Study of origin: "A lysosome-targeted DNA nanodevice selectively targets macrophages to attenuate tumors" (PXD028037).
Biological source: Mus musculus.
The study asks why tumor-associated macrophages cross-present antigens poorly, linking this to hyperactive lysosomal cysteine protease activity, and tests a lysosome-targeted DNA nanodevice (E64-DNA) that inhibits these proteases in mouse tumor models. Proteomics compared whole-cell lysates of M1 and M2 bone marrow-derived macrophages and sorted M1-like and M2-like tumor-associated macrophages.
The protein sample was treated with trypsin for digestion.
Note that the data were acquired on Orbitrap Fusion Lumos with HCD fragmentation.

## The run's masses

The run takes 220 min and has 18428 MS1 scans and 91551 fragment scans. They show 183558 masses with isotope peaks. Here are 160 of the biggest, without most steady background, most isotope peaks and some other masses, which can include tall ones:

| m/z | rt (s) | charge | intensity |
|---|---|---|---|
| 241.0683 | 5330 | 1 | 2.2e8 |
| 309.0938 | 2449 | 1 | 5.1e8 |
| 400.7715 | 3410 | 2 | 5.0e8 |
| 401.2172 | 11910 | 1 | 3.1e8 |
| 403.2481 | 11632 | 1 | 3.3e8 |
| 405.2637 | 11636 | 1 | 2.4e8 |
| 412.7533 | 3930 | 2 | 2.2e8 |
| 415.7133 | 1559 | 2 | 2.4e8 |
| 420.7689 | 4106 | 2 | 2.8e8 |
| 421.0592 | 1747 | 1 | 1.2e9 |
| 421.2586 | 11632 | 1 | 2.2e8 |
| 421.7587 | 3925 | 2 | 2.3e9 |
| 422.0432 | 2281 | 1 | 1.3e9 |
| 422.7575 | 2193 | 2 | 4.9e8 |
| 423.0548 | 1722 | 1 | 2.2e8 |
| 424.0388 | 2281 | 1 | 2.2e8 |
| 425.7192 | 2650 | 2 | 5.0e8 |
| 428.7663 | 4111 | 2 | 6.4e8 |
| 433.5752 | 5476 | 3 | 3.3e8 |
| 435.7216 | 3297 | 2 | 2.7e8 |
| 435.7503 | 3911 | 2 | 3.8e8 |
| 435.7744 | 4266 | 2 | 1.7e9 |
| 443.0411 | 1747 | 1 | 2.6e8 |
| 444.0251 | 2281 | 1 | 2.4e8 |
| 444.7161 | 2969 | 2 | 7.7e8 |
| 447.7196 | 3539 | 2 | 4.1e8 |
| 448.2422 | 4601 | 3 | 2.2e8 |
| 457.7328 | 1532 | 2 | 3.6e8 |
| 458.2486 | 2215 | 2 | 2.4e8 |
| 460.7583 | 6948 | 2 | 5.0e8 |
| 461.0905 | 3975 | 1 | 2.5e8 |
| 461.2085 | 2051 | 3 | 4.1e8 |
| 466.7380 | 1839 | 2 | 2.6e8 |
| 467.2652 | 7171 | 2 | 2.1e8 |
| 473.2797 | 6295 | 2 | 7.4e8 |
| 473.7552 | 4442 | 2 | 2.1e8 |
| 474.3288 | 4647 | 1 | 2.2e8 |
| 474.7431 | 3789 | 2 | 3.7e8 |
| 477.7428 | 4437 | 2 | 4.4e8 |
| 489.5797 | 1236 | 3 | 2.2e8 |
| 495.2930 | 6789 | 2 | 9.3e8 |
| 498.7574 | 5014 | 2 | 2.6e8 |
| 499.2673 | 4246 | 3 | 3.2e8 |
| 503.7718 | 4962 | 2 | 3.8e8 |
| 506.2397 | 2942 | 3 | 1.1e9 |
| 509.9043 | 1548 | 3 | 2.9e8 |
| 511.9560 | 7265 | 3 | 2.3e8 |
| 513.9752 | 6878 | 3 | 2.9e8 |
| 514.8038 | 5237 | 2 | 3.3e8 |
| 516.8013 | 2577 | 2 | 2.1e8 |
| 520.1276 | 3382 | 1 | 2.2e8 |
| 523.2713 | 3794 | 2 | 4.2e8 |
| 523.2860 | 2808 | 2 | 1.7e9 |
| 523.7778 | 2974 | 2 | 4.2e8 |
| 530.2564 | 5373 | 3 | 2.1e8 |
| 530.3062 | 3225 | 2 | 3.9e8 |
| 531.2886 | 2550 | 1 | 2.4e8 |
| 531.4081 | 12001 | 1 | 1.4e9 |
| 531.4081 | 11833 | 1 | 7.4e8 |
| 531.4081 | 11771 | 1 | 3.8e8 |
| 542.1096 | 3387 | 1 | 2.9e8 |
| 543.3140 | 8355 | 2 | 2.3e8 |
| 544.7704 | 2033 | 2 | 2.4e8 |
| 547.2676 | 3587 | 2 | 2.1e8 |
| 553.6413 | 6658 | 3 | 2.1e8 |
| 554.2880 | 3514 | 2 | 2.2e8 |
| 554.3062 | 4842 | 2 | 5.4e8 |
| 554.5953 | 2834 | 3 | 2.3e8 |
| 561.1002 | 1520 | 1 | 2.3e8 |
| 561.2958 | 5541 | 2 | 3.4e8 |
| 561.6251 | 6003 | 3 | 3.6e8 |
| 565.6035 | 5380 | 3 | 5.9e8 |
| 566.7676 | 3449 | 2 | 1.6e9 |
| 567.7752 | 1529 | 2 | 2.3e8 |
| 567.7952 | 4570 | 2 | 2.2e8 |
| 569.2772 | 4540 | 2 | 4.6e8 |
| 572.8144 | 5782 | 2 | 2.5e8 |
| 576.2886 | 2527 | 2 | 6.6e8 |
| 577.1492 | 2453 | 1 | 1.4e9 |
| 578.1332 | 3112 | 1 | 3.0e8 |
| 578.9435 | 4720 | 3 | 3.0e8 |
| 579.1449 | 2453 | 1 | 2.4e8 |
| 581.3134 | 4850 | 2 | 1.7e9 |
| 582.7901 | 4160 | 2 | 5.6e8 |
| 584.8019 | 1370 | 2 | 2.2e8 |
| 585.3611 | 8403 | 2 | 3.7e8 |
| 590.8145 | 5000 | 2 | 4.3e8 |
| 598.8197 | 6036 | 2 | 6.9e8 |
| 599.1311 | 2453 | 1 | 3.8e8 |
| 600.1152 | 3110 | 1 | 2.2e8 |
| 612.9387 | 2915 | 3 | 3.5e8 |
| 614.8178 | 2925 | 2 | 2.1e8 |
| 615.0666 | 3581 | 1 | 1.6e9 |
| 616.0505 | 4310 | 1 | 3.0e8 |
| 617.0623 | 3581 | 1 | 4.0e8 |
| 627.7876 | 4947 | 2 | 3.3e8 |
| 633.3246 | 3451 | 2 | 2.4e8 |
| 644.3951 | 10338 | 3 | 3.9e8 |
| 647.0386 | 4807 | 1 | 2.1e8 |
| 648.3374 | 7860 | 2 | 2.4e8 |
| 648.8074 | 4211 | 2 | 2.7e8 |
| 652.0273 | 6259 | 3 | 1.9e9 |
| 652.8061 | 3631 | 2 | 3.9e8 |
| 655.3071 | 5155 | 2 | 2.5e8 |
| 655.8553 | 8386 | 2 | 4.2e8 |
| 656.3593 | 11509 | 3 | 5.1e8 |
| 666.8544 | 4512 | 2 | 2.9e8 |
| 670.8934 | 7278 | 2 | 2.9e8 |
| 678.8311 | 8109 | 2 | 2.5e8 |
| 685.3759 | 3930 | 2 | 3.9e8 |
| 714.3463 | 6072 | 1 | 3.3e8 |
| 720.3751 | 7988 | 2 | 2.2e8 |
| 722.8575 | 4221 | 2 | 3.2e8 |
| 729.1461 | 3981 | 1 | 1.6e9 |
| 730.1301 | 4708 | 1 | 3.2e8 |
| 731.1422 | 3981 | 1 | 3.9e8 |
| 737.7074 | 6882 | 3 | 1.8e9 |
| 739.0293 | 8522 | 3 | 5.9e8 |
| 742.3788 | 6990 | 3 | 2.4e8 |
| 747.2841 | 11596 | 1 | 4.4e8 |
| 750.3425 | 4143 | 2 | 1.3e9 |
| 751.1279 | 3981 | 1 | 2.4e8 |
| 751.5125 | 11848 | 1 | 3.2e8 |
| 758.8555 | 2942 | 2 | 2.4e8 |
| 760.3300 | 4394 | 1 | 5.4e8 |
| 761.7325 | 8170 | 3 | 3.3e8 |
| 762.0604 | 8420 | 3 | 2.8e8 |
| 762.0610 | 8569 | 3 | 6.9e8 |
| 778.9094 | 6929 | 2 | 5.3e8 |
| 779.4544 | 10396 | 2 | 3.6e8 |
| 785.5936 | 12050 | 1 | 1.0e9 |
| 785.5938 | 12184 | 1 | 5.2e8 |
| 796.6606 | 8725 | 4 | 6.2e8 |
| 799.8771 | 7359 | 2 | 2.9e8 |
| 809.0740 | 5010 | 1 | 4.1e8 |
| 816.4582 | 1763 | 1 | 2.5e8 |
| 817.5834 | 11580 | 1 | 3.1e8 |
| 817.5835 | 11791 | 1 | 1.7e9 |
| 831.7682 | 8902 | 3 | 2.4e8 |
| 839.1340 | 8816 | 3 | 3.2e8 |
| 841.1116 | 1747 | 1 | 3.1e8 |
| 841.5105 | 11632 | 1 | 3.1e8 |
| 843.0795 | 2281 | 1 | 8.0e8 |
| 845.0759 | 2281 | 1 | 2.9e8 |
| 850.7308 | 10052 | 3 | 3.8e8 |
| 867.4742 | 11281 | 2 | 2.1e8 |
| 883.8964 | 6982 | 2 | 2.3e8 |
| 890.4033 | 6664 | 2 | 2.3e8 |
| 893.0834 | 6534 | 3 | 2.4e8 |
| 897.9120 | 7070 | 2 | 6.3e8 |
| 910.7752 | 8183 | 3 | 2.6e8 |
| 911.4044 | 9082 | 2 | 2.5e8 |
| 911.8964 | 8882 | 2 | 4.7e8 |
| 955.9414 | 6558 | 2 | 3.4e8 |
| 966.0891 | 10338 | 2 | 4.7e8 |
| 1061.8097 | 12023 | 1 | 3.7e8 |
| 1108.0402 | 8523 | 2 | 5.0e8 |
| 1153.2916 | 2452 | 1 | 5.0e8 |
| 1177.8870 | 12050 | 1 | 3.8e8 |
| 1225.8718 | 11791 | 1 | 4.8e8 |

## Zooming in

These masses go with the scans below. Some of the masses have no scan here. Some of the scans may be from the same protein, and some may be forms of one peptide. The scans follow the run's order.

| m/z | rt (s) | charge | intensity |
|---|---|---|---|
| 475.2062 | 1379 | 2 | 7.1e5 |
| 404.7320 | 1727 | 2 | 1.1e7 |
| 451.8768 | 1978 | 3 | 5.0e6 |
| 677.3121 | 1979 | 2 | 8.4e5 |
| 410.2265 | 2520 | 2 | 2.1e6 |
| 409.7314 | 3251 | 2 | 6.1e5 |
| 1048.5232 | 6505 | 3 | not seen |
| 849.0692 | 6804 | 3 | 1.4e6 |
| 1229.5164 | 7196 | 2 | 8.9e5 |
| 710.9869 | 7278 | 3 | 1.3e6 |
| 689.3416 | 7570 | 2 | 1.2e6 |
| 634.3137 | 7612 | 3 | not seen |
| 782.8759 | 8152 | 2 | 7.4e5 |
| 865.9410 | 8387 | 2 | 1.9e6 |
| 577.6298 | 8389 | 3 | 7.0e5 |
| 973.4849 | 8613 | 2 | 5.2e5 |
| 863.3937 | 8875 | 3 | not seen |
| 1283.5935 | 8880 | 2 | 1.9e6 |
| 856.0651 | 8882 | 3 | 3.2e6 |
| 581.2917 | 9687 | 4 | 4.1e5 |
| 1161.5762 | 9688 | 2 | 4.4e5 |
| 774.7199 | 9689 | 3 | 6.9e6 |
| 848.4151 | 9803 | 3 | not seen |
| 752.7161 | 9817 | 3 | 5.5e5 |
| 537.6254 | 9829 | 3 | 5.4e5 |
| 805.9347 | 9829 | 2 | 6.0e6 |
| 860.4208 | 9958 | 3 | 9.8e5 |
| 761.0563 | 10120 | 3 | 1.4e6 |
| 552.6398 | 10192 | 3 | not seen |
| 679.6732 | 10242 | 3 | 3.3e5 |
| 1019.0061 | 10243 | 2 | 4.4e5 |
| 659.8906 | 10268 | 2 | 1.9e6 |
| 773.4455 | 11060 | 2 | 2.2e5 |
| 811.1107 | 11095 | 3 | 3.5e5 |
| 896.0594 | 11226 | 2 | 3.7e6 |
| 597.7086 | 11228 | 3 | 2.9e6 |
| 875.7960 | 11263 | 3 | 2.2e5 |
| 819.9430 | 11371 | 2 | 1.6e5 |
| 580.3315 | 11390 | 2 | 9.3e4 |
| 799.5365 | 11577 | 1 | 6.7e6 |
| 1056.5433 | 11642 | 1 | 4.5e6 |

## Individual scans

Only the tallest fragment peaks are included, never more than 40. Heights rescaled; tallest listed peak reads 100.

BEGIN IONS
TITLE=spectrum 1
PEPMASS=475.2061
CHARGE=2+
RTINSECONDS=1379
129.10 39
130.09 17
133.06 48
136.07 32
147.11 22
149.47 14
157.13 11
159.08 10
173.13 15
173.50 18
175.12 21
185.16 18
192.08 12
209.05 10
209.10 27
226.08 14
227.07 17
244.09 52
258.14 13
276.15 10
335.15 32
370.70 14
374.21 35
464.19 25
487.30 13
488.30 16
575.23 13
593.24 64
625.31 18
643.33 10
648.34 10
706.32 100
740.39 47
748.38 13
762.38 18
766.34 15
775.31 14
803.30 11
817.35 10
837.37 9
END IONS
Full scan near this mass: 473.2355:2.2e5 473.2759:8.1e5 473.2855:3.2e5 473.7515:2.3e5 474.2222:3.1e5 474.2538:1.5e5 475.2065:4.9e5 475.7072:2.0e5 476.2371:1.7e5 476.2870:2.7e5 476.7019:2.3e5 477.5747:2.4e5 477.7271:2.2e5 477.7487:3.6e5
Peaks accounted for: 175.12: y(1)+, 226.08: b(2)-H2O+, 227.07: b(2)-NH3+, 244.09: b(2)+, 335.15: y(2)+, 464.19: y(3)+, 575.23: y(4)-H2O+, 593.24: y(4)+, 706.32: y(5)+, 817.35: y(6)-NH3+
What it could be:
* DQLEEC(cam)R (high)
Source protein: Exocyst complex component 5 (Exoc5, Q3TPX4)

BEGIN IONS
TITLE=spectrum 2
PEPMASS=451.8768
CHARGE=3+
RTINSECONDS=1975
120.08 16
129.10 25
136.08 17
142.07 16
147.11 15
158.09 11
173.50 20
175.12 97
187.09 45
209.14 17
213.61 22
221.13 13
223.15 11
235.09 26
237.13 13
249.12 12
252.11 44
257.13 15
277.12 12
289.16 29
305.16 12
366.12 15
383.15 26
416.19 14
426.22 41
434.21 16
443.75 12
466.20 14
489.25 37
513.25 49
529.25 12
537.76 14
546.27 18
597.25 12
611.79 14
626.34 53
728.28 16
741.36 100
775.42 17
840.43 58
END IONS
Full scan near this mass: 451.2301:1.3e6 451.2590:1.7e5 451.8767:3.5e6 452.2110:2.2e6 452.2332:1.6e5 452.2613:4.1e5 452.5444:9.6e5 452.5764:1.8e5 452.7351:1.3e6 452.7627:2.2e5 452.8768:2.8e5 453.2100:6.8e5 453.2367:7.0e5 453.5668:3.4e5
Peaks accounted for: 158.09: y(1)-NH3+, 175.12: y(1)+, 209.14: int HV-CO, 213.61: y(3)++, 237.13: int HV, 252.11: int NH, 257.13: y(4)++, 289.16: y(2)+, 305.16: y(5)-NH3++, 383.15: int MNH, 426.22: y(3)+, 466.20: int NHVD, 489.25: y(8)++, 513.25: y(4)+, 537.76: y(9)-NH3++, 546.27: y(9)++, 611.79: y(10)++, 626.34: y(5)+, 728.28: b(6)+, 741.36: y(6)+, 840.43: y(7)+
What it could be:
* MMNHVDLSHNR (high)
Source protein: CD180 antigen (Cd180, Q62192)

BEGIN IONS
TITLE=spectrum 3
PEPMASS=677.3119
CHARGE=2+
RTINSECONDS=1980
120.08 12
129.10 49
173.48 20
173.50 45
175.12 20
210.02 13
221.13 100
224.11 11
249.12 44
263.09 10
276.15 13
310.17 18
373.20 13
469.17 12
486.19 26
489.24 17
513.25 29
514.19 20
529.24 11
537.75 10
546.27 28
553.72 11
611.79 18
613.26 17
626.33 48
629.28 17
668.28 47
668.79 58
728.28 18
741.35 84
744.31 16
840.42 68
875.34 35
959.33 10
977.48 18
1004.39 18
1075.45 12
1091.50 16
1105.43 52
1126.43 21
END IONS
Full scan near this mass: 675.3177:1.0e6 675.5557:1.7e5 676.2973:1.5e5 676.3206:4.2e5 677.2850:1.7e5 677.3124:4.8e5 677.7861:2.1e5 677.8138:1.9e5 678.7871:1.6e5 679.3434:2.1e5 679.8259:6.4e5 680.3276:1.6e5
Same neutral mass as scan 2, in a different charge state and at about the same time. Shared peaks include scan 2's y(1)+, y(4)+, y(5)+, y(6)+, y(7)+, y(8)++, y(9)++ and y(10)++.
Peaks accounted for: 175.12: y(1)+, 263.09: b(2)+, 486.19: a(4)+, 489.24: y(8)++, 513.25: y(4)+, 514.19: b(4)+, 537.75: y(9)-NH3++, 546.27: y(9)++, 611.79: y(10)++, 613.26: b(5)+, 626.33: y(5)+, 668.79: precursor-NH3++, 728.28: b(6)+, 741.35: y(6)+, 840.42: y(7)+, 977.48: y(8)+, 1091.50: y(9)+
What it could be:
* MMNHVDLSHNR (high)
Source protein: CD180 antigen (Cd180, Q62192)
Probable second peptide in the scan: TFTEMDSHEEK, charge 2, m/z 677.29; its peaks: 249.12: b(2)+, 276.15: y(2)+, 629.28: y(5)+, 744.31: y(6)+, 875.34: y(7)+, 1004.39: y(8)+, 1105.43: y(9)+

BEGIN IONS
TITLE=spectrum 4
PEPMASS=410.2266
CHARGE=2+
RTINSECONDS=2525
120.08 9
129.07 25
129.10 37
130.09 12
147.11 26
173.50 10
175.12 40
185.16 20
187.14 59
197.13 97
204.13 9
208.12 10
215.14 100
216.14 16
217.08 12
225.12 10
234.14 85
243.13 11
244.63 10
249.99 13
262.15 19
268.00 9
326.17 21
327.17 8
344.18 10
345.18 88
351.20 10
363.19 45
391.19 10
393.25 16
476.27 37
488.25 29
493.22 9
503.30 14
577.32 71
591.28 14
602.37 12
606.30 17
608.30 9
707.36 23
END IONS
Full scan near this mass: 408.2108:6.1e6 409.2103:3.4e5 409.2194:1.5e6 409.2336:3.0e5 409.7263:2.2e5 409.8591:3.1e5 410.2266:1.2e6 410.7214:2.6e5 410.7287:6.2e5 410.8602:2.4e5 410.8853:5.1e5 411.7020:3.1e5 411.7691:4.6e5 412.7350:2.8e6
Peaks accounted for: 129.10: y(1)-H2O+, 130.09: y(1)-NH3+, 147.11: y(1)+, 215.14: a(2)+, 216.14: y(2)-H2O+, 217.08: int ES, 225.12: b(2)-H2O+, 234.14: y(2)+, 243.13: b(2)+, 326.17: b(3)-H2O+, 344.18: b(3)+, 345.18: y(3)-H2O+, 363.19: y(3)+, 476.27: y(4)+, 577.32: y(5)+
What it could be:
* EITLESK (high)
Source protein: Ubiquitin-like-conjugating enzyme ATG3 (Atg3, Q9CPX6)

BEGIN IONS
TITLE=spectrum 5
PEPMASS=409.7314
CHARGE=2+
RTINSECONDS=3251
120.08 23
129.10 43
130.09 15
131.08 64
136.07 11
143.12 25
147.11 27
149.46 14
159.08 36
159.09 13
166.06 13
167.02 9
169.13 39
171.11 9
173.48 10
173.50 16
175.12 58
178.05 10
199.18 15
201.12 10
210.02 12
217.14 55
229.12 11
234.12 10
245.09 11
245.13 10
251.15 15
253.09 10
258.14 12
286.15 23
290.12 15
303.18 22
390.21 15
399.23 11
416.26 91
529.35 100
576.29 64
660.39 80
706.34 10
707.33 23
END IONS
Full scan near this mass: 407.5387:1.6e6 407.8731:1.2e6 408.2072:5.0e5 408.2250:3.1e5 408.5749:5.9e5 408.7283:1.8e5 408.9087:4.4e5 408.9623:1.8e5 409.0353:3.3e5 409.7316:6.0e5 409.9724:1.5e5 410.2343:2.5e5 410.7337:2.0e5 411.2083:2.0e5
Peaks accounted for: 131.08: a(2)+, 159.08: b(2)+, 175.12: y(1)+, 217.14: int MI-CO, 245.13: int MI, 286.15: y(2)-NH3+, 290.12: b(3)+, 303.18: y(2)+, 399.23: y(3)-NH3+, 416.26: y(3)+, 529.35: y(4)+, 660.39: y(5)+
What it could be:
* SAMILQR (high)
Source protein: Exocyst complex component 5 (Exoc5, Q3TPX4) (or a close relative)

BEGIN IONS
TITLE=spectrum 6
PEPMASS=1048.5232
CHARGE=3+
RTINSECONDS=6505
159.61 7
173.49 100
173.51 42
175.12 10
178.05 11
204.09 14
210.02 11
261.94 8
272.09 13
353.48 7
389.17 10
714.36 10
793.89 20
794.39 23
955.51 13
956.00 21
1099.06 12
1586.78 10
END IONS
Peaks accounted for: no ion series assigned
What it could be: unidentified

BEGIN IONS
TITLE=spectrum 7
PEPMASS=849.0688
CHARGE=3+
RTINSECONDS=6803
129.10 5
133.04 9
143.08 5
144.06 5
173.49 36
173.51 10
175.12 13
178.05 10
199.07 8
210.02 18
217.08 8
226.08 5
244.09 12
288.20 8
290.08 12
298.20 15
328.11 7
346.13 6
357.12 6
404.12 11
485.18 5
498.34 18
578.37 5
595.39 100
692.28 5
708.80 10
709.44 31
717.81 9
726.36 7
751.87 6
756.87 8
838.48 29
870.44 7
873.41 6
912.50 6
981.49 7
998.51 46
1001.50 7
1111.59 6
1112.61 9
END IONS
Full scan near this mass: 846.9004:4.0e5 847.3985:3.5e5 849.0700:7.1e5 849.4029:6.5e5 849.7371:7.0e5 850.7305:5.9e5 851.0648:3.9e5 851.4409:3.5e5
Peaks accounted for: 133.04: imm C(cam), 175.12: y(1)+, 199.07: int DT-H2O, 217.08: int DT, 226.08: b(2)-H2O+, 244.09: b(2)+, 288.20: y(2)+, 290.08: int C(cam)E, 298.20: y(5)++, 328.11: int EDT-H2O, 346.13: int EDT, 357.12: b(3)-H2O+, 404.12: int C(cam)EN, 485.18: b(4)-H2O+, 498.34: y(4)+, 578.37: y(5)-NH3+, 595.39: y(5)+, 708.80: b(12)-H2O++, 709.44: y(6)+, 717.81: b(12)++, 726.36: b(6)-H2O+, 838.48: y(7)+, 873.41: b(7)+, 981.49: y(8)-NH3+, 998.51: y(8)+, 1111.59: y(9)+
What it could be:
* ENMQKLEDTEDTLC(cam)ENPPLLR (high)
Source protein: CD180 antigen (Cd180, Q62192)

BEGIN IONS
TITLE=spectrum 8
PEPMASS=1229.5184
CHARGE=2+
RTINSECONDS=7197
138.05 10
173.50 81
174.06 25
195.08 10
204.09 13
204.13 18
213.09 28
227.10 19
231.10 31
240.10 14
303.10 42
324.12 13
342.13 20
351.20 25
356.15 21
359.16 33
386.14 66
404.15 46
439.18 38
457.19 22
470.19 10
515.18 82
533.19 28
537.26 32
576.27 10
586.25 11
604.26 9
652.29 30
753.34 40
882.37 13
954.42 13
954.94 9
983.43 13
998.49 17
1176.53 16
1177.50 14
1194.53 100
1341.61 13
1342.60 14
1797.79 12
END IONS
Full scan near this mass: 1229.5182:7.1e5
Peaks accounted for: no ion series assigned
What it could be: no reliable match

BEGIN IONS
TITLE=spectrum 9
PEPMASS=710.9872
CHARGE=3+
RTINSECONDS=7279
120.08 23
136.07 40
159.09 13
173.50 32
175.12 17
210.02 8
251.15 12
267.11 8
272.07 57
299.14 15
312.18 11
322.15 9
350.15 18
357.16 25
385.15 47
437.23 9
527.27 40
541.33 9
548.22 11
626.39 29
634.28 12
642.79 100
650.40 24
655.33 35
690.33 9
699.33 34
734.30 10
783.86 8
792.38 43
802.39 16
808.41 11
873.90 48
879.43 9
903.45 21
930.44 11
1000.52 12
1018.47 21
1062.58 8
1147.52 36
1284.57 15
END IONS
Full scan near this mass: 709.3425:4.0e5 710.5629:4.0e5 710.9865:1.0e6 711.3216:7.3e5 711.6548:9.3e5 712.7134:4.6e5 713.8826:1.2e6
Peaks accounted for: 120.08: imm F, 136.07: imm Y, 159.09: imm W, 175.12: y(1)+, 251.15: int IH, 267.11: int HE, 272.07: b(2)+, 312.18: y(2)+, 322.15: int YW-CO, 350.15: int YW, 357.16: a(3)+, 385.15: b(3)+, 437.23: int WIH, 527.27: y(4)+, 548.22: b(4)+, 634.28: y(10)-NH3++, 642.79: y(10)++, 655.33: y(5)+, 690.33: y(11)-H2O++, 699.33: y(11)++, 734.30: b(5)+, 783.86: y(12)-NH3++, 792.38: y(12)++, 802.39: y(6)+, 873.90: y(13)++, 903.45: y(7)+, 930.44: y(14)++, 1018.47: y(8)+, 1147.52: y(9)+, 1284.57: y(10)+
What it could be:
* C(cam)Q(-nh3)IYWIHEDTFQSQHR (fairly high)
Source protein: CD180 antigen (Cd180, Q62192)

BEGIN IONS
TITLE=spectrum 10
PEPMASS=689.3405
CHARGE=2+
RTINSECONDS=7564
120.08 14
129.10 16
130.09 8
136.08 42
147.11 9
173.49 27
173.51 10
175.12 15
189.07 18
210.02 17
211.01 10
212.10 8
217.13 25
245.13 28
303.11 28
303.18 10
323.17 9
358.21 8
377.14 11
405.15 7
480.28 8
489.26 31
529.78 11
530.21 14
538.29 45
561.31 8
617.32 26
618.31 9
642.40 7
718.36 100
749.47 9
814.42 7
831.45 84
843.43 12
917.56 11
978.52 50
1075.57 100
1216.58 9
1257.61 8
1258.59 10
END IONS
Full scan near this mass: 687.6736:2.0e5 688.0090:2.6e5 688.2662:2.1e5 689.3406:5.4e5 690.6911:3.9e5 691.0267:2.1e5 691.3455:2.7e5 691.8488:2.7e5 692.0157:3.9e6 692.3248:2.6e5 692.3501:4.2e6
Peaks accounted for: 120.08: imm F, 175.12: y(1)+, 189.07: b(2)+, 212.10: int NP, 217.13: int PF-CO, 245.13: int PF, 303.11: b(3)+, 303.18: y(2)+, 358.21: int PFL, 489.26: y(3)+, 529.78: y(8)-NH3++, 530.21: b(5)-NH3+, 538.29: y(8)++, 617.32: y(4)+, 718.36: y(5)+, 814.42: y(6)-NH3+, 831.45: y(6)+, 978.52: y(7)+, 1075.57: y(8)+
What it could be:
* MGNPFLTQWQR (high)
Source protein: Beta-adrenergic receptor kinase 1 (Grk2, Q99MK8)

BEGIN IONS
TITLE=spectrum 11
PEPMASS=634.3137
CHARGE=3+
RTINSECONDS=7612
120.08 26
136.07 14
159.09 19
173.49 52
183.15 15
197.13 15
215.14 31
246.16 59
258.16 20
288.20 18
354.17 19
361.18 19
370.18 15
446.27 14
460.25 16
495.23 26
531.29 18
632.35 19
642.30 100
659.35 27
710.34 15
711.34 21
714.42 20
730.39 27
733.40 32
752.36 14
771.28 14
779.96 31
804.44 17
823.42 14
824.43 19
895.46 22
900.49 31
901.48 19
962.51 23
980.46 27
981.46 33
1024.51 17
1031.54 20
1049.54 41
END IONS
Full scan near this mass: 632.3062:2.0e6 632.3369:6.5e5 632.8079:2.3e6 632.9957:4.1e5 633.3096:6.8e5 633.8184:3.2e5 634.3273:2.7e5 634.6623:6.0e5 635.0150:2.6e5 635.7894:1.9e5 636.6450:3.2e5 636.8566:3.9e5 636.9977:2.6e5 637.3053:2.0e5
Peaks accounted for: 246.16: y(2)+, 361.18: y(3)+, 460.25: y(4)+, 531.29: y(5)+, 659.35: y(6)+, 730.39: y(7)+, 771.28: b(7)-H2O+, 900.49: y(9)+
What it could be:
* NEEDATELVGLAQAVN(deam)AR (fairly high)
Source protein: Ubiquitin-like modifier-activating enzyme 1 (Uba1, Q02053)

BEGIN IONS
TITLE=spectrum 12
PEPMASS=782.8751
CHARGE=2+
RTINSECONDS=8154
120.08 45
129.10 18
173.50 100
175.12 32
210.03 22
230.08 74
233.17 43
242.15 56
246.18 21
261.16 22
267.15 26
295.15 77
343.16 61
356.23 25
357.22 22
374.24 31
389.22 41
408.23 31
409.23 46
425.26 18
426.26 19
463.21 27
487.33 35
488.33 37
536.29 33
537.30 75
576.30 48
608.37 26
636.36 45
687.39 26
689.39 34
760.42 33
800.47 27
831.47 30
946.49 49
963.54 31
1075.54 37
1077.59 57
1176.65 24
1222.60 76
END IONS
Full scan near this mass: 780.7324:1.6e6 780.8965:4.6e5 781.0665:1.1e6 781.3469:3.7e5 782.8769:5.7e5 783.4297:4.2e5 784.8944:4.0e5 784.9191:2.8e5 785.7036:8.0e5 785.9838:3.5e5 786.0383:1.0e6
Peaks accounted for: 120.08: imm F, 175.12: y(1)+, 230.08: b(2)+, 343.16: b(3)+, 463.21: y(3)+, 576.30: y(4)+, 689.39: y(5)+, 760.42: y(6)+, 831.47: y(7)+, 946.49: y(8)+, 1075.54: y(9)+, 1222.60: y(10)+
What it could be:
* NDIFEDAAILC(cam)QR (high)
Source protein: Exocyst complex component 5 (Exoc5, Q3TPX4)

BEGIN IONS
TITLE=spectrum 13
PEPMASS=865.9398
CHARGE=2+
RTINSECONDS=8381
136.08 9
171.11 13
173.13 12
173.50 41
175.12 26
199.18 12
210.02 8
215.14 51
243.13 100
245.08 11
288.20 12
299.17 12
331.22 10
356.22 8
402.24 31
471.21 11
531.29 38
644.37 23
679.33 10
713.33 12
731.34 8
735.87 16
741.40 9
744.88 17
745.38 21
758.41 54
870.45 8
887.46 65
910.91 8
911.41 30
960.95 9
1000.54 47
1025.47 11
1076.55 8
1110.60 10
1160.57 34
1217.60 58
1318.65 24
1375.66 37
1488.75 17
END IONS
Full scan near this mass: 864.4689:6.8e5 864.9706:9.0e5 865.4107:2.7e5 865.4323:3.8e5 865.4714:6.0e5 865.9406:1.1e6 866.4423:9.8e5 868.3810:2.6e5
Peaks accounted for: 171.11: int LG, 175.12: y(1)+, 215.14: a(2)+, 243.13: b(2)+, 288.20: y(2)+, 356.22: b(3)+, 402.24: y(3)+, 531.29: y(4)+, 644.37: y(5)+, 679.33: y(12)-H2O++, 713.33: b(7)-H2O+, 731.34: b(7)+, 735.87: y(13)-H2O++, 741.40: y(6)-NH3+, 744.88: y(13)++, 745.38: y(13)++ 13C, 758.41: y(6)+, 887.46: y(7)+, 1000.54: y(8)+, 1160.57: y(9)+, 1217.60: y(10)+, 1318.65: y(11)+, 1375.66: y(12)+, 1488.75: y(13)+
What it could be:
* LELGTGC(cam)LENLENLR (high)
Source protein: CD180 antigen (Cd180, Q62192)

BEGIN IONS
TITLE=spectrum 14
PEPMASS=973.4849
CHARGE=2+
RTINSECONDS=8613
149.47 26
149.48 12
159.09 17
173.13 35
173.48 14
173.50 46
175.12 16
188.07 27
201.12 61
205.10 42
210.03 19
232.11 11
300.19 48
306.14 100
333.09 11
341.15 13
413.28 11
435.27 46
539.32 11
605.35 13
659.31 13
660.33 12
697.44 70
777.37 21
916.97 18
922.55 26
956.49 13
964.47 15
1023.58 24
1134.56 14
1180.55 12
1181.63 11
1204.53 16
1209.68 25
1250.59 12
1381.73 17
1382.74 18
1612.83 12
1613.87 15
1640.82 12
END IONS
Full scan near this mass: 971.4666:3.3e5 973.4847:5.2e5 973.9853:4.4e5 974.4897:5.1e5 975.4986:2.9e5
Peaks accounted for: 159.09: imm W, 173.13: a(2)+, 201.12: b(2)+, 205.10: y(1)+, 300.19: b(3)+, 306.14: y(2)+, 333.09: int GDC(cam), 413.28: b(4)+, 605.35: b(10)++, 697.44: b(6)+, 922.55: b(8)+, 964.47: precursor-H2O++, 1023.58: b(9)+, 1209.68: b(10)+, 1381.73: b(12)+, 1382.74: b(12)+ 13C, 1612.83: a(14)+, 1640.82: b(14)+
What it could be:
* SLVLQRPQTWGDC(cam)VTW (high)
Source protein: Ubiquitin-like modifier-activating enzyme 1 (Uba1, Q02053)

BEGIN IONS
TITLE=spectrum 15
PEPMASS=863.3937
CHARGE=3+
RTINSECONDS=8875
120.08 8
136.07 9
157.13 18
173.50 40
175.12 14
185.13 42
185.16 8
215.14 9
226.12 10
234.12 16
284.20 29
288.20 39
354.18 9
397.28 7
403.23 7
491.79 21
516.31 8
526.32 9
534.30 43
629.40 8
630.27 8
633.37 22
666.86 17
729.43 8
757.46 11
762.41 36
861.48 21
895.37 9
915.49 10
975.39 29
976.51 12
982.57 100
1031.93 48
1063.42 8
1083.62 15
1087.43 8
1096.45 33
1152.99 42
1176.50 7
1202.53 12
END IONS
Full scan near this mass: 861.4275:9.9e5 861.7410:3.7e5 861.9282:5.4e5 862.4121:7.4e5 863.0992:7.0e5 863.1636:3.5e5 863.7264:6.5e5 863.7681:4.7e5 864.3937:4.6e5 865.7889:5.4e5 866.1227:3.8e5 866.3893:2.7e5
Peaks accounted for: 136.07: imm Y, 157.13: a(2)+, 175.12: y(1)+, 185.13: b(2)+, 284.20: b(3)+, 397.28: b(4)+, 526.32: b(5)+, 534.30: y(4)+, 633.37: y(5)+, 762.41: y(6)+, 861.48: y(7)+, 895.37: y(15)++, 975.39: y(16)++, 976.51: y(8)+, 1031.93: y(17)++, 1087.43: y(18)-H2O++, 1096.45: y(18)++, 1152.99: y(19)++, 1202.53: y(20)++
What it could be:
* ALVLELC(cam)C(cam)NDESGEDVEVPYVR, carrying a sodium ion in place of a proton (+21.982 Da) at an undetermined site (fairly high)
Source protein: Ubiquitin-like modifier-activating enzyme 1 (Uba1, Q02053)

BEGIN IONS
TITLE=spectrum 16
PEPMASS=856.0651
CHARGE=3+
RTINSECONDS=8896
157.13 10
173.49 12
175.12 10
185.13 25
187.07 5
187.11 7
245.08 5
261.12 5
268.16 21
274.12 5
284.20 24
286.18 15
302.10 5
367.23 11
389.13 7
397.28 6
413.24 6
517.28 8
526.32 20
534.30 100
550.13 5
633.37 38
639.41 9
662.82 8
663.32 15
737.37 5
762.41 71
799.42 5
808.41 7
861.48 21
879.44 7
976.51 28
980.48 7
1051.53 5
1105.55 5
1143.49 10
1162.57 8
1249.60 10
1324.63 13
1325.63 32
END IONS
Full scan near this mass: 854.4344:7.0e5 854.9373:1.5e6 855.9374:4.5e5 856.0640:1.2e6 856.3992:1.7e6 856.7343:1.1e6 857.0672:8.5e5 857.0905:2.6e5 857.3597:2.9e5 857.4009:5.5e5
Relative to scan 15, the neutral mass is about 21.99 Da lighter. The peaks in common include scan 15's b(4)+, b(5)+, y(1)+, y(4)+, y(5)+, y(6)+, y(7)+ and y(8)+.
Peaks accounted for: 157.13: a(2)+, 175.12: y(1)+, 185.13: b(2)+, 187.07: int GE, 245.08: int DE, 261.12: int PY, 274.12: int LC(cam), 284.20: b(3)+, 302.10: int GED, 389.13: int DESG, 397.28: b(4)+, 517.28: y(4)-NH3+, 526.32: b(5)+, 534.30: y(4)+, 550.13: int C(cam)C(cam)ND, 633.37: y(5)+, 639.41: b(6)+, 762.41: y(6)+, 861.48: y(7)+, 976.51: y(8)+, 1105.55: y(9)+, 1162.57: y(10)+, 1249.60: y(11)+
What it could be:
* ALVLELC(cam)C(cam)NDESGEDVEVPYVR (high)
Source protein: Ubiquitin-like modifier-activating enzyme 1 (Uba1, Q02053)

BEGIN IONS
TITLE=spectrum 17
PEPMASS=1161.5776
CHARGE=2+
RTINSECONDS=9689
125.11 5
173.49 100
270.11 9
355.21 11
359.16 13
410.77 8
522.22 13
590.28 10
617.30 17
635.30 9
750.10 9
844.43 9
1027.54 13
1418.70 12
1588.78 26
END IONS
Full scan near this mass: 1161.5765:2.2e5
Peaks accounted for: 270.11: b(3)-H2O+, 355.21: y(3)+, 359.16: b(4)+, 522.22: b(5)+, 617.30: b(6)-H2O+, 635.30: b(6)+, 844.43: y(15)++, 1027.54: y(9)+, 1588.78: y(14)+
What it could be:
* ASEAYLVGLFEDTNLC(cam)AIHAK (fairly high)
Source protein: Histone H3.3 (H3-3a, P84244) (or a close relative)

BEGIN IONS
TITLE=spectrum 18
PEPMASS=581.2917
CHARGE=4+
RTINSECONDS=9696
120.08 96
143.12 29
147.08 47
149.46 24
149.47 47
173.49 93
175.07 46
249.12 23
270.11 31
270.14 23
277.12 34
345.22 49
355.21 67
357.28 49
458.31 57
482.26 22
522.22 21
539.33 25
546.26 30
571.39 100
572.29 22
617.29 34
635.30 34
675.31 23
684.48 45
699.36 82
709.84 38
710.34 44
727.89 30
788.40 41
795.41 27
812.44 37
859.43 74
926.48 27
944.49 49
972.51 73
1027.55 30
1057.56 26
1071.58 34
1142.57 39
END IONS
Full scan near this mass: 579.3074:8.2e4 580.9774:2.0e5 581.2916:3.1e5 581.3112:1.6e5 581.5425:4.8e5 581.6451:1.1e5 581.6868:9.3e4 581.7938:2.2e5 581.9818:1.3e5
Same neutral mass as scan 17, in a different charge state and at about the same time. Shared peaks include that scan's b(5)+, b(6)+, y(3)+ and y(9)+.
Peaks accounted for: 120.08: imm F, 270.11: b(3)-H2O+, 355.21: y(3)+, 522.22: b(5)+, 539.33: y(5)+, 617.29: b(6)-H2O+, 635.30: b(6)+, 699.36: y(6)+, 709.84: y(12)++, 710.34: y(12)++ 13C, 795.41: y(7)-NH3+, 812.44: y(7)+, 926.48: y(8)+, 1027.55: y(9)+, 1142.57: y(10)+
What it could be:
* ASEAYLVGLFEDTNLC(cam)AIHAK (high)
Source protein: Histone H3.3 (H3-3a, P84244) (or a close relative)

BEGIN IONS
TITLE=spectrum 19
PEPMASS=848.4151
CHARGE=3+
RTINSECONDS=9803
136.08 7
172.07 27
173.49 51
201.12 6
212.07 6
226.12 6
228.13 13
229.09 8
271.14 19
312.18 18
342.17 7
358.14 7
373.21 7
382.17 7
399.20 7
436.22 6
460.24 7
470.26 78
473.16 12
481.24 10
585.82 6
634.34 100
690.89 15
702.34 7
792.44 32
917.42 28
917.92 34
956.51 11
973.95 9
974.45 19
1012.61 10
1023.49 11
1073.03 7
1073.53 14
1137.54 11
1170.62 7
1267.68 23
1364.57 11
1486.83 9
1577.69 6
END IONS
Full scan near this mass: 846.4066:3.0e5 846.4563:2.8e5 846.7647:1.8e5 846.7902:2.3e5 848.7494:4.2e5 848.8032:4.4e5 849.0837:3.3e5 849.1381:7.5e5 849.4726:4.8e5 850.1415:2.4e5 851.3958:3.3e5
Peaks accounted for: 136.08: imm Y, 172.07: b(2)+, 271.14: b(3)+, 373.21: y(3)+, 382.17: b(4)-NH3+, 399.20: b(4)+, 470.26: y(4)+, 481.24: b(5)-NH3+, 917.42: y(16)++, 917.92: y(16)++ 13C, 973.95: y(17)++, 974.45: y(9)+, 1023.49: y(18)++, 1073.03: y(19)++, 1073.53: y(19)++ 13C
What it could be:
* GNVQVVIPFLTESYSSSQDPPEK and a sodium ion in place of a proton (+21.982 Da), position not fixed by the fragments (low)
Source protein: Ubiquitin-like modifier-activating enzyme 1 (Uba1, Q02053), if the peptide is right

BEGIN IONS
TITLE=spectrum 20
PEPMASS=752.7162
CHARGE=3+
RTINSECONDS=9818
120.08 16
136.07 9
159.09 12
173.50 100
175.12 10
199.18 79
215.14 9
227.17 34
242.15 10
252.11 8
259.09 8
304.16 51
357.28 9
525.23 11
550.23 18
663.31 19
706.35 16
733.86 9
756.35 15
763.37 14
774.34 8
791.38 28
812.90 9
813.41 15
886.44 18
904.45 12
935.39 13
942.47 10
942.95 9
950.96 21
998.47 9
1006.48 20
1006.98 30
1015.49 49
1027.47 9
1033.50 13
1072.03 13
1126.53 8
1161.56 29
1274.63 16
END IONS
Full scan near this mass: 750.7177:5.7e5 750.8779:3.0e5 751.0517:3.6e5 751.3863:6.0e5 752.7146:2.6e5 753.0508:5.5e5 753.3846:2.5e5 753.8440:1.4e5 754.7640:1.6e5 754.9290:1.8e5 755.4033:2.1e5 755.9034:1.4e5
Peaks accounted for: 120.08: imm F, 175.12: y(1)+, 199.18: a(2)+, 227.17: b(2)+, 242.15: int IQ, 252.11: int NH, 259.09: int EE, 304.16: y(2)+, 550.23: y(4)+, 663.31: y(5)+, 706.35: y(11)++, 763.37: y(12)++, 774.34: y(6)-NH3+, 791.38: y(6)+, 812.90: y(13)++, 886.44: y(14)++, 904.45: y(7)+, 950.96: y(15)++, 1006.48: y(16)-H2O++, 1006.98: y(16)-NH3++, 1015.49: y(16)++, 1033.50: y(8)+, 1072.03: y(17)++, 1161.56: y(9)+, 1274.63: y(10)+
What it could be:
* LLEEFVNHIQELQIMDER (high)
Source protein: Exocyst complex component 5 (Exoc5, Q3TPX4)

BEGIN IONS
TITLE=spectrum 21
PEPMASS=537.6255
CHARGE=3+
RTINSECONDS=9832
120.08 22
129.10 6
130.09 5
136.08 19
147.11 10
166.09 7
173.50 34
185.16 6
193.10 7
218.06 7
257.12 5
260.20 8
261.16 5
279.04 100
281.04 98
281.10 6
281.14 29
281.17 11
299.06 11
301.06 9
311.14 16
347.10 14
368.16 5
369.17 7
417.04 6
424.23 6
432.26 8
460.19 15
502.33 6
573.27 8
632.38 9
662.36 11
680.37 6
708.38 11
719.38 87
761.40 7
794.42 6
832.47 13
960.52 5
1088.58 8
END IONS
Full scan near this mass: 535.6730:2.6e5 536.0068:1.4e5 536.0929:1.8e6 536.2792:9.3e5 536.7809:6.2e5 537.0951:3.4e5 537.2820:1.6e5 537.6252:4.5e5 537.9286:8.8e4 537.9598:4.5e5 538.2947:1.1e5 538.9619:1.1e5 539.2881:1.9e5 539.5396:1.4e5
Peaks accounted for: 120.08: imm F, 129.10: y(1)-H2O+, 130.09: y(1)-NH3+, 136.08: imm Y, 147.11: y(1)+, 260.20: y(2)+, 311.14: b(2)+, 347.10: int GC(cam)E, 424.23: b(3)+, 460.19: int IGC(cam)E, 502.33: y(4)+, 662.36: y(5)+, 708.38: b(7)+, 719.38: y(6)+, 761.40: b(8)-H2O+, 832.47: y(7)+, 960.52: y(9)+, 1088.58: y(11)+
What it could be:
* YFLVGAGAIGC(cam)ELLK (high)
Source protein: Ubiquitin-like modifier-activating enzyme 1 (Uba1, Q02053) (or a close relative)

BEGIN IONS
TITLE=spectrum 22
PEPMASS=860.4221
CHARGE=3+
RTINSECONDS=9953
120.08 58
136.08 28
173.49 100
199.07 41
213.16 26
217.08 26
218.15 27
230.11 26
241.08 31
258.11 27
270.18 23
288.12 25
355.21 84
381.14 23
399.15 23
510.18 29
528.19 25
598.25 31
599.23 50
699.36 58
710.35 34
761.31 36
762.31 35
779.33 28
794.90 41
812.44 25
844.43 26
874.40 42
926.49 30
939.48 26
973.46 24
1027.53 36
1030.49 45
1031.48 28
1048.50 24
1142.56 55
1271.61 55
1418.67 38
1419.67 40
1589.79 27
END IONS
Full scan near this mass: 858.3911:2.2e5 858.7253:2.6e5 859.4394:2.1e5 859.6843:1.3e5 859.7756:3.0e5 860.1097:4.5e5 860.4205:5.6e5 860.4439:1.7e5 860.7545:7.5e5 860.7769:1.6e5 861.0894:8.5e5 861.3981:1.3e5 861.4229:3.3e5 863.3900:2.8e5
Relative to scan 17, this peptide measures about 257.10 Da heavier. Recurring here: scan 17's y(3)+, y(9)+ and y(15)++. Moved by the same mass: scan 17's b(5)+ to 779.33 (b(7)+ here).
Peaks accounted for: 120.08: imm F, 136.08: imm Y, 199.07: int SE-H2O, 213.16: int LV, 217.08: int SE, 218.15: y(2)+, 230.11: a(2)+, 241.08: b(2)-NH3+, 258.11: b(2)+, 270.18: int LVG, 288.12: int EAS, 355.21: y(3)+, 399.15: b(4)-NH3+, 528.19: b(5)-NH3+, 598.25: b(6)-H2O+, 599.23: b(6)-NH3+, 699.36: y(6)+, 761.31: b(7)-H2O+, 762.31: b(7)-NH3+, 779.33: b(7)+, 794.90: y(14)++, 812.44: y(7)+, 844.43: y(15)++, 874.40: b(8)-H2O+, 926.49: y(8)+, 973.46: b(9)-H2O+, 1027.53: y(9)+, 1030.49: b(10)-H2O+, 1031.48: b(10)-NH3+, 1048.50: b(10)+, 1142.56: y(10)+, 1271.61: y(11)+, 1418.67: y(12)+, 1419.67: b(13)-H2O+
What it could be:
* QEASEAYLVGLFEDTNLC(cam)AIHAK (high)
Source protein: Histone H3.3 (H3-3a, P84244) (or a close relative)

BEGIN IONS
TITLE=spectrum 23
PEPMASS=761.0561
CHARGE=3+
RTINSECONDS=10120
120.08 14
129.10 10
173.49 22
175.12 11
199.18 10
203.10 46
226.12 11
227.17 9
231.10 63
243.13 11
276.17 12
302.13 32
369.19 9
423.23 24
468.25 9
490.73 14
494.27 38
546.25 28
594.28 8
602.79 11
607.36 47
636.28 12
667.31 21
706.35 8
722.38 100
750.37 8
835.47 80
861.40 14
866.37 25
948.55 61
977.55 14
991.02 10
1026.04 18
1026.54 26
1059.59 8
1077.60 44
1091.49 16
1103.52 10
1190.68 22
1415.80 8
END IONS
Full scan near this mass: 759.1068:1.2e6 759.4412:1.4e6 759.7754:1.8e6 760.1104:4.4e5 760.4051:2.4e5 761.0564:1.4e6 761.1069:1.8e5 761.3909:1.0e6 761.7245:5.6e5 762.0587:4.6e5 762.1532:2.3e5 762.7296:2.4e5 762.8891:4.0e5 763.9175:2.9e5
Peaks accounted for: 120.08: imm F, 175.12: y(1)+, 199.18: int LL-CO, 203.10: a(2)+, 226.12: int PQ, 227.17: int LL, 231.10: b(2)+, 243.13: int LE, 276.17: y(2)+, 302.13: b(3)+, 423.23: y(3)+, 468.25: int PQLE, 494.27: y(4)+, 546.25: b(9)++, 602.79: b(10)++, 607.36: y(5)+, 667.31: b(11)++, 706.35: b(6)+, 722.38: y(6)+, 835.47: y(7)+, 866.37: b(7)+, 948.55: y(8)+, 1026.04: y(17)++, 1026.54: y(17)++ 13C, 1059.59: y(9)-H2O+, 1077.60: y(9)+, 1091.49: b(9)+, 1190.68: y(10)+, 1415.80: y(12)+
What it could be:
* TEAFKEC(cam)PQLELLDLAFTR (high)
Source protein: CD180 antigen (Cd180, Q62192)

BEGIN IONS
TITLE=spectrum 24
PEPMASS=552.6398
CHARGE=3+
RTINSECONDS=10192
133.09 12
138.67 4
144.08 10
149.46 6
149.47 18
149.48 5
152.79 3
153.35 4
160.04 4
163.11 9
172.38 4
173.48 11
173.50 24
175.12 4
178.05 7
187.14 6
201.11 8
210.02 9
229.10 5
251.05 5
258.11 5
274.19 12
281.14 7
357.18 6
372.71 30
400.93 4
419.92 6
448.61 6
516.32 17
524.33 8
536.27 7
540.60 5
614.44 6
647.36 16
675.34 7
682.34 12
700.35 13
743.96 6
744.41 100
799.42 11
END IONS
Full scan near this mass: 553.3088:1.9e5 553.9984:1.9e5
Peaks accounted for: 175.12: y(1)+, 201.11: int PM-CO, 229.10: int PM, 258.11: b(2)+, 274.19: y(2)+, 357.18: b(3)+, 372.71: y(6)++, 516.32: y(4)+, 647.36: y(5)+, 682.34: b(6)-H2O+, 700.35: b(6)+, 744.41: y(6)+, 799.42: b(7)+
What it could be:
* QEVLTEVIPMLEVR (high)
Source protein: Syntaxin-binding protein 5 (Stxbp5, Q8K400)

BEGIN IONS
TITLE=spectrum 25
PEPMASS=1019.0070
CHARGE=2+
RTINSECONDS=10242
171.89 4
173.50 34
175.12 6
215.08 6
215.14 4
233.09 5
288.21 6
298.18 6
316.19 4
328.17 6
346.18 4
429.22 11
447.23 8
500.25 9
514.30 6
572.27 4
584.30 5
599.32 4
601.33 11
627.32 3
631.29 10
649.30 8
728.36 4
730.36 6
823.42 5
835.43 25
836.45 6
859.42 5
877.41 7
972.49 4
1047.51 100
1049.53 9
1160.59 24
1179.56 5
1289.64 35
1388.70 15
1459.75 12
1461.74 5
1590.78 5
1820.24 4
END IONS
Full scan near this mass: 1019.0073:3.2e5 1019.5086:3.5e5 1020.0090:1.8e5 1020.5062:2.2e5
Peaks accounted for: 175.12: y(1)+, 215.08: b(2)-H2O+, 215.14: int TL, 233.09: b(2)+, 288.21: y(2)+, 298.18: int TLT-H2O, 316.19: int TLT, 328.17: b(3)-H2O+, 346.18: b(3)+, 429.22: b(4)-H2O+, 447.23: b(4)+, 514.30: y(4)+, 584.30: y(5)-NH3+, 601.33: y(5)+, 631.29: b(6)-H2O+, 649.30: b(6)+, 730.36: y(13)++, 835.43: y(7)+, 859.42: b(8)-H2O+, 877.41: b(8)+, 972.49: b(9)-H2O+, 1047.51: y(9)+, 1160.59: y(10)+, 1289.64: y(11)+, 1388.70: y(12)+, 1459.75: y(13)+, 1590.78: y(14)+
What it could be:
* MTLTMAVELPDSFSPELR (high)
Source protein: Beta-adrenergic receptor kinase 1 (Grk2, Q99MK8)

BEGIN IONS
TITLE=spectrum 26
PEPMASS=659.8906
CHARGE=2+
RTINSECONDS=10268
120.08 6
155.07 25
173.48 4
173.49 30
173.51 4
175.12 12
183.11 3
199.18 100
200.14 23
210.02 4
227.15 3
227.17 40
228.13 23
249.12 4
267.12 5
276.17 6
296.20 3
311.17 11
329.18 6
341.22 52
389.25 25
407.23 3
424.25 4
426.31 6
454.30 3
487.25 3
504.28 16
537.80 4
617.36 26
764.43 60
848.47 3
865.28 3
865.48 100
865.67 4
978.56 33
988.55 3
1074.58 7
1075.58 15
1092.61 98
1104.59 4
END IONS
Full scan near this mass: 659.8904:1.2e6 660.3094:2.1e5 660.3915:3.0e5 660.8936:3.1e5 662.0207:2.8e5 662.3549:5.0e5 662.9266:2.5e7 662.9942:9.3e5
Peaks accounted for: 120.08: imm F, 175.12: y(1)+, 199.18: a(2)+, 200.14: int IN-CO, 227.17: b(2)+, 228.13: int IN, 249.12: int TF, 276.17: y(2)+, 311.17: int NLT-H2O, 329.18: int NLT, 341.22: b(3)+, 389.25: y(3)+, 426.31: a(4)+, 454.30: b(4)+, 487.25: y(4)-NH3+, 504.28: y(4)+, 537.80: y(9)-H2O++, 617.36: y(5)+, 764.43: y(6)+, 865.48: y(7)+, 978.56: y(8)+, 1074.58: y(9)-H2O+, 1075.58: y(9)-NH3+, 1092.61: y(9)+
What it could be:
* LINLTFLDLTR (high)
Source protein: CD180 antigen (Cd180, Q62192)

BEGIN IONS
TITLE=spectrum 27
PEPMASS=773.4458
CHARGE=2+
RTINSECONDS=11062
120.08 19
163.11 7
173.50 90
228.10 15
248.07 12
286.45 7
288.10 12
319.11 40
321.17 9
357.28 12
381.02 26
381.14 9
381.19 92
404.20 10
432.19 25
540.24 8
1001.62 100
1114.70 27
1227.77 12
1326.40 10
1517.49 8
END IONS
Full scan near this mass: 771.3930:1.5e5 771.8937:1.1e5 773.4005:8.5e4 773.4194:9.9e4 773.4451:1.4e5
Peaks accounted for: 120.08: imm F, 248.07: b(2)+, 319.11: b(3)+, 404.20: a(4)+, 432.19: b(4)+, 1001.62: y(9)+, 1114.70: y(10)+
What it could be:
* SC(cam)AILPTVLVAVFR (fairly high)
Source protein: Natural resistance-associated macrophage protein 1 (Slc11a1, P41251)

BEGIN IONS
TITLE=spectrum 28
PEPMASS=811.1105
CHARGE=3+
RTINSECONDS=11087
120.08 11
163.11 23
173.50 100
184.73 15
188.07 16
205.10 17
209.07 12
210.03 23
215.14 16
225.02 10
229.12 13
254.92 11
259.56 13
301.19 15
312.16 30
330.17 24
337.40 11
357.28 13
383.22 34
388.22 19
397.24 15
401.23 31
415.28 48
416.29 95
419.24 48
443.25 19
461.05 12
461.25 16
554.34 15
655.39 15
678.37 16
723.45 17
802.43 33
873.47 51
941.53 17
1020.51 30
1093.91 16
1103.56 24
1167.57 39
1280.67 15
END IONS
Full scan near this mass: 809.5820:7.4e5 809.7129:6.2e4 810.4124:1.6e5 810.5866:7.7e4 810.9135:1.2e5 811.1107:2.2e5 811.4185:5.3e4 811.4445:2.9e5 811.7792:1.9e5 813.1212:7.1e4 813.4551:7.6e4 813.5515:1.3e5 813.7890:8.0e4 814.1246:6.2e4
Peaks accounted for: 120.08: imm F, 229.12: b(2)+, 301.19: y(3)+, 312.16: b(3)-H2O+, 330.17: b(3)+, 388.22: y(4)+, 443.25: b(4)+, 554.34: y(6)-H2O+, 655.39: y(7)-H2O+, 802.43: y(8)+, 873.47: y(9)+, 941.53: b(9)+, 1020.51: y(10)+, 1103.56: y(11)-CH4SO+, 1167.57: y(11)+, 1280.67: y(12)+
What it could be:
* LDTLVLTANPLIFM(ox)AETALSGPK (high)
Source protein: CD180 antigen (Cd180, Q62192)

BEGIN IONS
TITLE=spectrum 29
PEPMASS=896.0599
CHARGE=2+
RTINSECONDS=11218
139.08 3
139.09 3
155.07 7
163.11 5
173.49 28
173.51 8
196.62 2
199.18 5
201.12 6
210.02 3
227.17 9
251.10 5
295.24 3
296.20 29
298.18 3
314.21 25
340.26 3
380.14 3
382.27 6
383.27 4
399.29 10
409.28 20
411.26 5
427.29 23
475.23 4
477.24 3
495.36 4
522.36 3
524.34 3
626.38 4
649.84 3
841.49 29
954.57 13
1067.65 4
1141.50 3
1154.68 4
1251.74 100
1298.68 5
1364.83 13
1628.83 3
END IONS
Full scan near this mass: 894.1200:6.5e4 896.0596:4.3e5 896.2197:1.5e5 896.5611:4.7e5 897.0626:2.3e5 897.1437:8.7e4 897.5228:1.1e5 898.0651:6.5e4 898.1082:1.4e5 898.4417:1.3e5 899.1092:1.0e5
Peaks accounted for: 199.18: int II-CO, 201.12: b(2)+, 227.17: int II, 296.20: b(3)-H2O+, 298.18: int LPS, 314.21: b(3)+, 340.26: int IIL, 399.29: a(4)+, 409.28: b(4)-H2O+, 411.26: int ILPS, 427.29: b(4)+, 522.36: b(5)-H2O+, 626.38: y(11)++, 841.49: y(7)+, 954.57: y(8)+, 1067.65: y(9)+, 1154.68: y(10)+, 1251.74: y(11)+, 1364.83: y(12)+
What it could be:
* ISIILPSLLPILSQQR (high)
Source protein: CD180 antigen (Cd180, Q62192)

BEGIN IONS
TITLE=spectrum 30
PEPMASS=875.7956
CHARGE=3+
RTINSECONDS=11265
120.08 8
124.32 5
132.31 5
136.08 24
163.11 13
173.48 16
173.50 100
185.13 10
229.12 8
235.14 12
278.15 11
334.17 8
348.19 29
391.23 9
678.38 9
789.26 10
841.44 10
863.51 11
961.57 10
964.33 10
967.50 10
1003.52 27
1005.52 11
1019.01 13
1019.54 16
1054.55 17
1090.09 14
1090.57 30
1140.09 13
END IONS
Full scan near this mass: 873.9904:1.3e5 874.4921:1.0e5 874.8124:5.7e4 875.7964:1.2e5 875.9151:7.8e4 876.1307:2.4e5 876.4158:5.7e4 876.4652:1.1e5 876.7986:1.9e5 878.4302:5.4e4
Peaks accounted for: 120.08: imm F, 136.08: imm Y, 185.13: b(2)+, 278.15: y(2)+, 348.19: b(3)+, 967.50: b(10)+, 1003.52: y(10)+, 1019.01: y(20)++, 1054.55: y(21)++
What it could be:
* LAYVAAGDLAPINAFIGGLAAQEVMK with a sodium ion in place of a proton (+21.982 Da) (unlocalised) (low)
Source protein: Ubiquitin-like modifier-activating enzyme 1 (Uba1, Q02053), if the peptide is right

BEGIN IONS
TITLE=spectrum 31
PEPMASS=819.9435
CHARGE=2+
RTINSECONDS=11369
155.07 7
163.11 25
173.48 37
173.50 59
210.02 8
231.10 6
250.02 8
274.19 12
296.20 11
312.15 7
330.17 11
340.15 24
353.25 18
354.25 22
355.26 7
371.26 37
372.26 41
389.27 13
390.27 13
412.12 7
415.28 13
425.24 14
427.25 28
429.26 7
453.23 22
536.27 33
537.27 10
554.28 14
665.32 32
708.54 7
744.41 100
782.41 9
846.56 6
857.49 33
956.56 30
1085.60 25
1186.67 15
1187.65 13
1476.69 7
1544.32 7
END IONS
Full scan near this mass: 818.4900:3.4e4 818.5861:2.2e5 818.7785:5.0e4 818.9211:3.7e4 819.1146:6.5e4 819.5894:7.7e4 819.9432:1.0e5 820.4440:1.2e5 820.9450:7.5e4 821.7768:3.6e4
Compared with scan 24, this peptide measures about 17.03 Da lighter. Shared peaks include that scan's y(2)+ and y(6)+. Shifted by that mass: that scan's b(3)+ to 340.15.
Peaks accounted for: 231.10: int TE, 274.19: y(2)+, 312.15: a(3)+, 330.17: int TEV, 340.15: b(3)+, 425.24: a(4)+, 453.23: b(4)+, 536.27: b(5)-H2O+, 554.28: b(5)+, 665.32: b(6)-H2O+, 744.41: y(6)+, 857.49: y(7)+, 956.56: y(8)+, 1085.60: y(9)+
What it could be:
* (pyro)-QEVLTEVIPMLEVR (high)
Source protein: Syntaxin-binding protein 5 (Stxbp5, Q8K400)

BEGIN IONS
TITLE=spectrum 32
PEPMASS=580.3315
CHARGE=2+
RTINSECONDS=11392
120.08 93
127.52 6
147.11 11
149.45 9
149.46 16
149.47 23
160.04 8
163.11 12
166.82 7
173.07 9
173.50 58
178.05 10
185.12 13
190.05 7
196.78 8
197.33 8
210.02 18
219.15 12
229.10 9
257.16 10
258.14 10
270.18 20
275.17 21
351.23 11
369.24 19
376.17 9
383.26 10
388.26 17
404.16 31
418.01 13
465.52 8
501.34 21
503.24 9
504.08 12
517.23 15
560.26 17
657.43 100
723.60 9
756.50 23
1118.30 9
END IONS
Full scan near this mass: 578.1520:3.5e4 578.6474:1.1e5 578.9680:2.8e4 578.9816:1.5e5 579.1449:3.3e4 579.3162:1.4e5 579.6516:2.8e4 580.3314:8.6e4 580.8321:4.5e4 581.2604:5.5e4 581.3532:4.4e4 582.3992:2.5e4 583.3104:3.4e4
Peaks accounted for: 120.08: imm F, 147.11: y(1)+, 229.10: a(2)+, 257.16: y(2)-H2O+, 258.14: y(2)-NH3+, 270.18: int GVL, 275.17: y(2)+, 376.17: a(3)+, 383.26: int GVLL, 388.26: y(3)+, 404.16: b(3)+, 501.34: y(4)+, 503.24: b(4)+, 560.26: b(5)+, 657.43: y(6)+, 756.50: y(7)+
What it could be:
* C(pyrocam)LFVGVLLQK (medium)
Source protein: Telomerase protein component 1 (Tep1, P97499), if the peptide is right

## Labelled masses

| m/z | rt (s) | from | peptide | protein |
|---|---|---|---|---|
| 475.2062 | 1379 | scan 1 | DQLEEC(cam)R | Exoc5 |
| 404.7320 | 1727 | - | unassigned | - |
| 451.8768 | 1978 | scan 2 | MMNHVDLSHNR | Cd180 |
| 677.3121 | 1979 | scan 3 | MMNHVDLSHNR | Cd180 |
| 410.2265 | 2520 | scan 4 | EITLESK | Atg3 |
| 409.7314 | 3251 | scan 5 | SAMILQR | Exoc5 (or a close relative) |
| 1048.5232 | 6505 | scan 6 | unassigned | - |
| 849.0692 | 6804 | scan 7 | ENMQKLEDTEDTLC(cam)ENPPLLR | Cd180 |
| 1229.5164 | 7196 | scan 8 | unassigned | - |
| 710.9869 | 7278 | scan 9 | C(cam)Q(-nh3)IYWIHEDTFQSQHR | Cd180 |
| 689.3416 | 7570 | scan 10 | MGNPFLTQWQR | Grk2 |
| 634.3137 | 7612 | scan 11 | NEEDATELVGLAQAVN(deam)AR | Uba1 |
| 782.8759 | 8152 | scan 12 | NDIFEDAAILC(cam)QR | Exoc5 |
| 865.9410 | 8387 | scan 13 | LELGTGC(cam)LENLENLR | Cd180 |
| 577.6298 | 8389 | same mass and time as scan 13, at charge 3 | LELGTGC(cam)LENLENLR | Cd180 |
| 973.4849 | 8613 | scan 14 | SLVLQRPQTWGDC(cam)VTW | Uba1 |
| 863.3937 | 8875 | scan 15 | ALVLELC(cam)C(cam)NDESGEDVEVPYVR and a sodium ion in place of a proton (+21.982 Da), position not fixed by the fragments | Uba1 |
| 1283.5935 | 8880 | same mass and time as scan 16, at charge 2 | ALVLELC(cam)C(cam)NDESGEDVEVPYVR | Uba1 |
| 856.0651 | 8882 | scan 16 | ALVLELC(cam)C(cam)NDESGEDVEVPYVR | Uba1 |
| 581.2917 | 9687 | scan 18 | ASEAYLVGLFEDTNLC(cam)AIHAK | H3-3a (or a close relative) |
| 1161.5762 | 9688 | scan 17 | ASEAYLVGLFEDTNLC(cam)AIHAK | H3-3a (or a close relative) |
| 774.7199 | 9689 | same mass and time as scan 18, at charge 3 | ASEAYLVGLFEDTNLC(cam)AIHAK | H3-3a (or a close relative) |
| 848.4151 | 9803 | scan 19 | GNVQVVIPFLTESYSSSQDPPEK with a sodium ion in place of a proton (+21.982 Da) (unlocalised) (only a guess) | Uba1, if the peptide is right |
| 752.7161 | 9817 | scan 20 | LLEEFVNHIQELQIMDER | Exoc5 |
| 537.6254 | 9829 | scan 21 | YFLVGAGAIGC(cam)ELLK | Uba1 (or a close relative) |
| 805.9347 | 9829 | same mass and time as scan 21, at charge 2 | YFLVGAGAIGC(cam)ELLK | Uba1 (or a close relative) |
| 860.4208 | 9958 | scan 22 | QEASEAYLVGLFEDTNLC(cam)AIHAK | H3-3a (or a close relative) |
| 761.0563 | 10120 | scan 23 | TEAFKEC(cam)PQLELLDLAFTR | Cd180 |
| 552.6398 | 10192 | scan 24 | QEVLTEVIPMLEVR | Stxbp5 |
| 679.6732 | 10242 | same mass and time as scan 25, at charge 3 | MTLTMAVELPDSFSPELR | Grk2 |
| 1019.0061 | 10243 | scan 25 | MTLTMAVELPDSFSPELR | Grk2 |
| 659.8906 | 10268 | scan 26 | LINLTFLDLTR | Cd180 |
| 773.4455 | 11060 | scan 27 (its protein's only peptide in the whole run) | SC(cam)AILPTVLVAVFR | Slc11a1 (rests on one peptide) |
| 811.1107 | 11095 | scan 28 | LDTLVLTANPLIFM(ox)AETALSGPK | Cd180 |
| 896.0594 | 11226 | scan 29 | ISIILPSLLPILSQQR | Cd180 |
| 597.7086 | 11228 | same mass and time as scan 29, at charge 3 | ISIILPSLLPILSQQR | Cd180 |
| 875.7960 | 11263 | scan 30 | LAYVAAGDLAPINAFIGGLAAQEVMK and a sodium ion in place of a proton (+21.982 Da), position not fixed by the fragments (only a guess) | Uba1, if the peptide is right |
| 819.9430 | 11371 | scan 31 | (pyro)-QEVLTEVIPMLEVR | Stxbp5 |
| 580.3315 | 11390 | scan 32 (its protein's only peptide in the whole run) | C(pyrocam)LFVGVLLQK (uncertain) | Tep1, if the peptide is right (rests on one peptide) |
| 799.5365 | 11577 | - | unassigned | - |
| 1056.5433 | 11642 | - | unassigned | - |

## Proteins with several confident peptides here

- Scans 1, 5, 12 and 20: 4 peptides of Exocyst complex component 5 (Exoc5, Q3TPX4). These scans cover residues 42-59, 244-256, 290-296 and 361-367 of its 708 residues. 1 of the peptides could also come from a close relative.
- Scans 2, 3, 7, 9, 13, 23, 26, 28 and 29: 8 peptides of CD180 antigen (Cd180, Q62192). These scans cover residues 76-125, 359-373, 413-431, 521-531, 555-570 and 594-614 of its 661 residues.
- Scans 10 and 25: 2 peptides of Beta-adrenergic receptor kinase 1 (Grk2, Q99MK8). These scans cover residues 405-422 and 568-578 of its 689 residues.
- Scans 11, 14, 15, 16 and 21: 4 peptides of Ubiquitin-like modifier-activating enzyme 1 (Uba1, Q02053). These scans cover residues 351-368, 471-485, 694-709 and 1033-1054 of its 1058 residues. 1 of the peptides could also come from a close relative. Scans 19 and 30 may belong here too.
- Scans 17, 18 and 22: 2 peptides of Histone H3.3 (H3-3a, P84244). These scans cover residues 94-116 of its 136 residues. Each could also come from a close relative.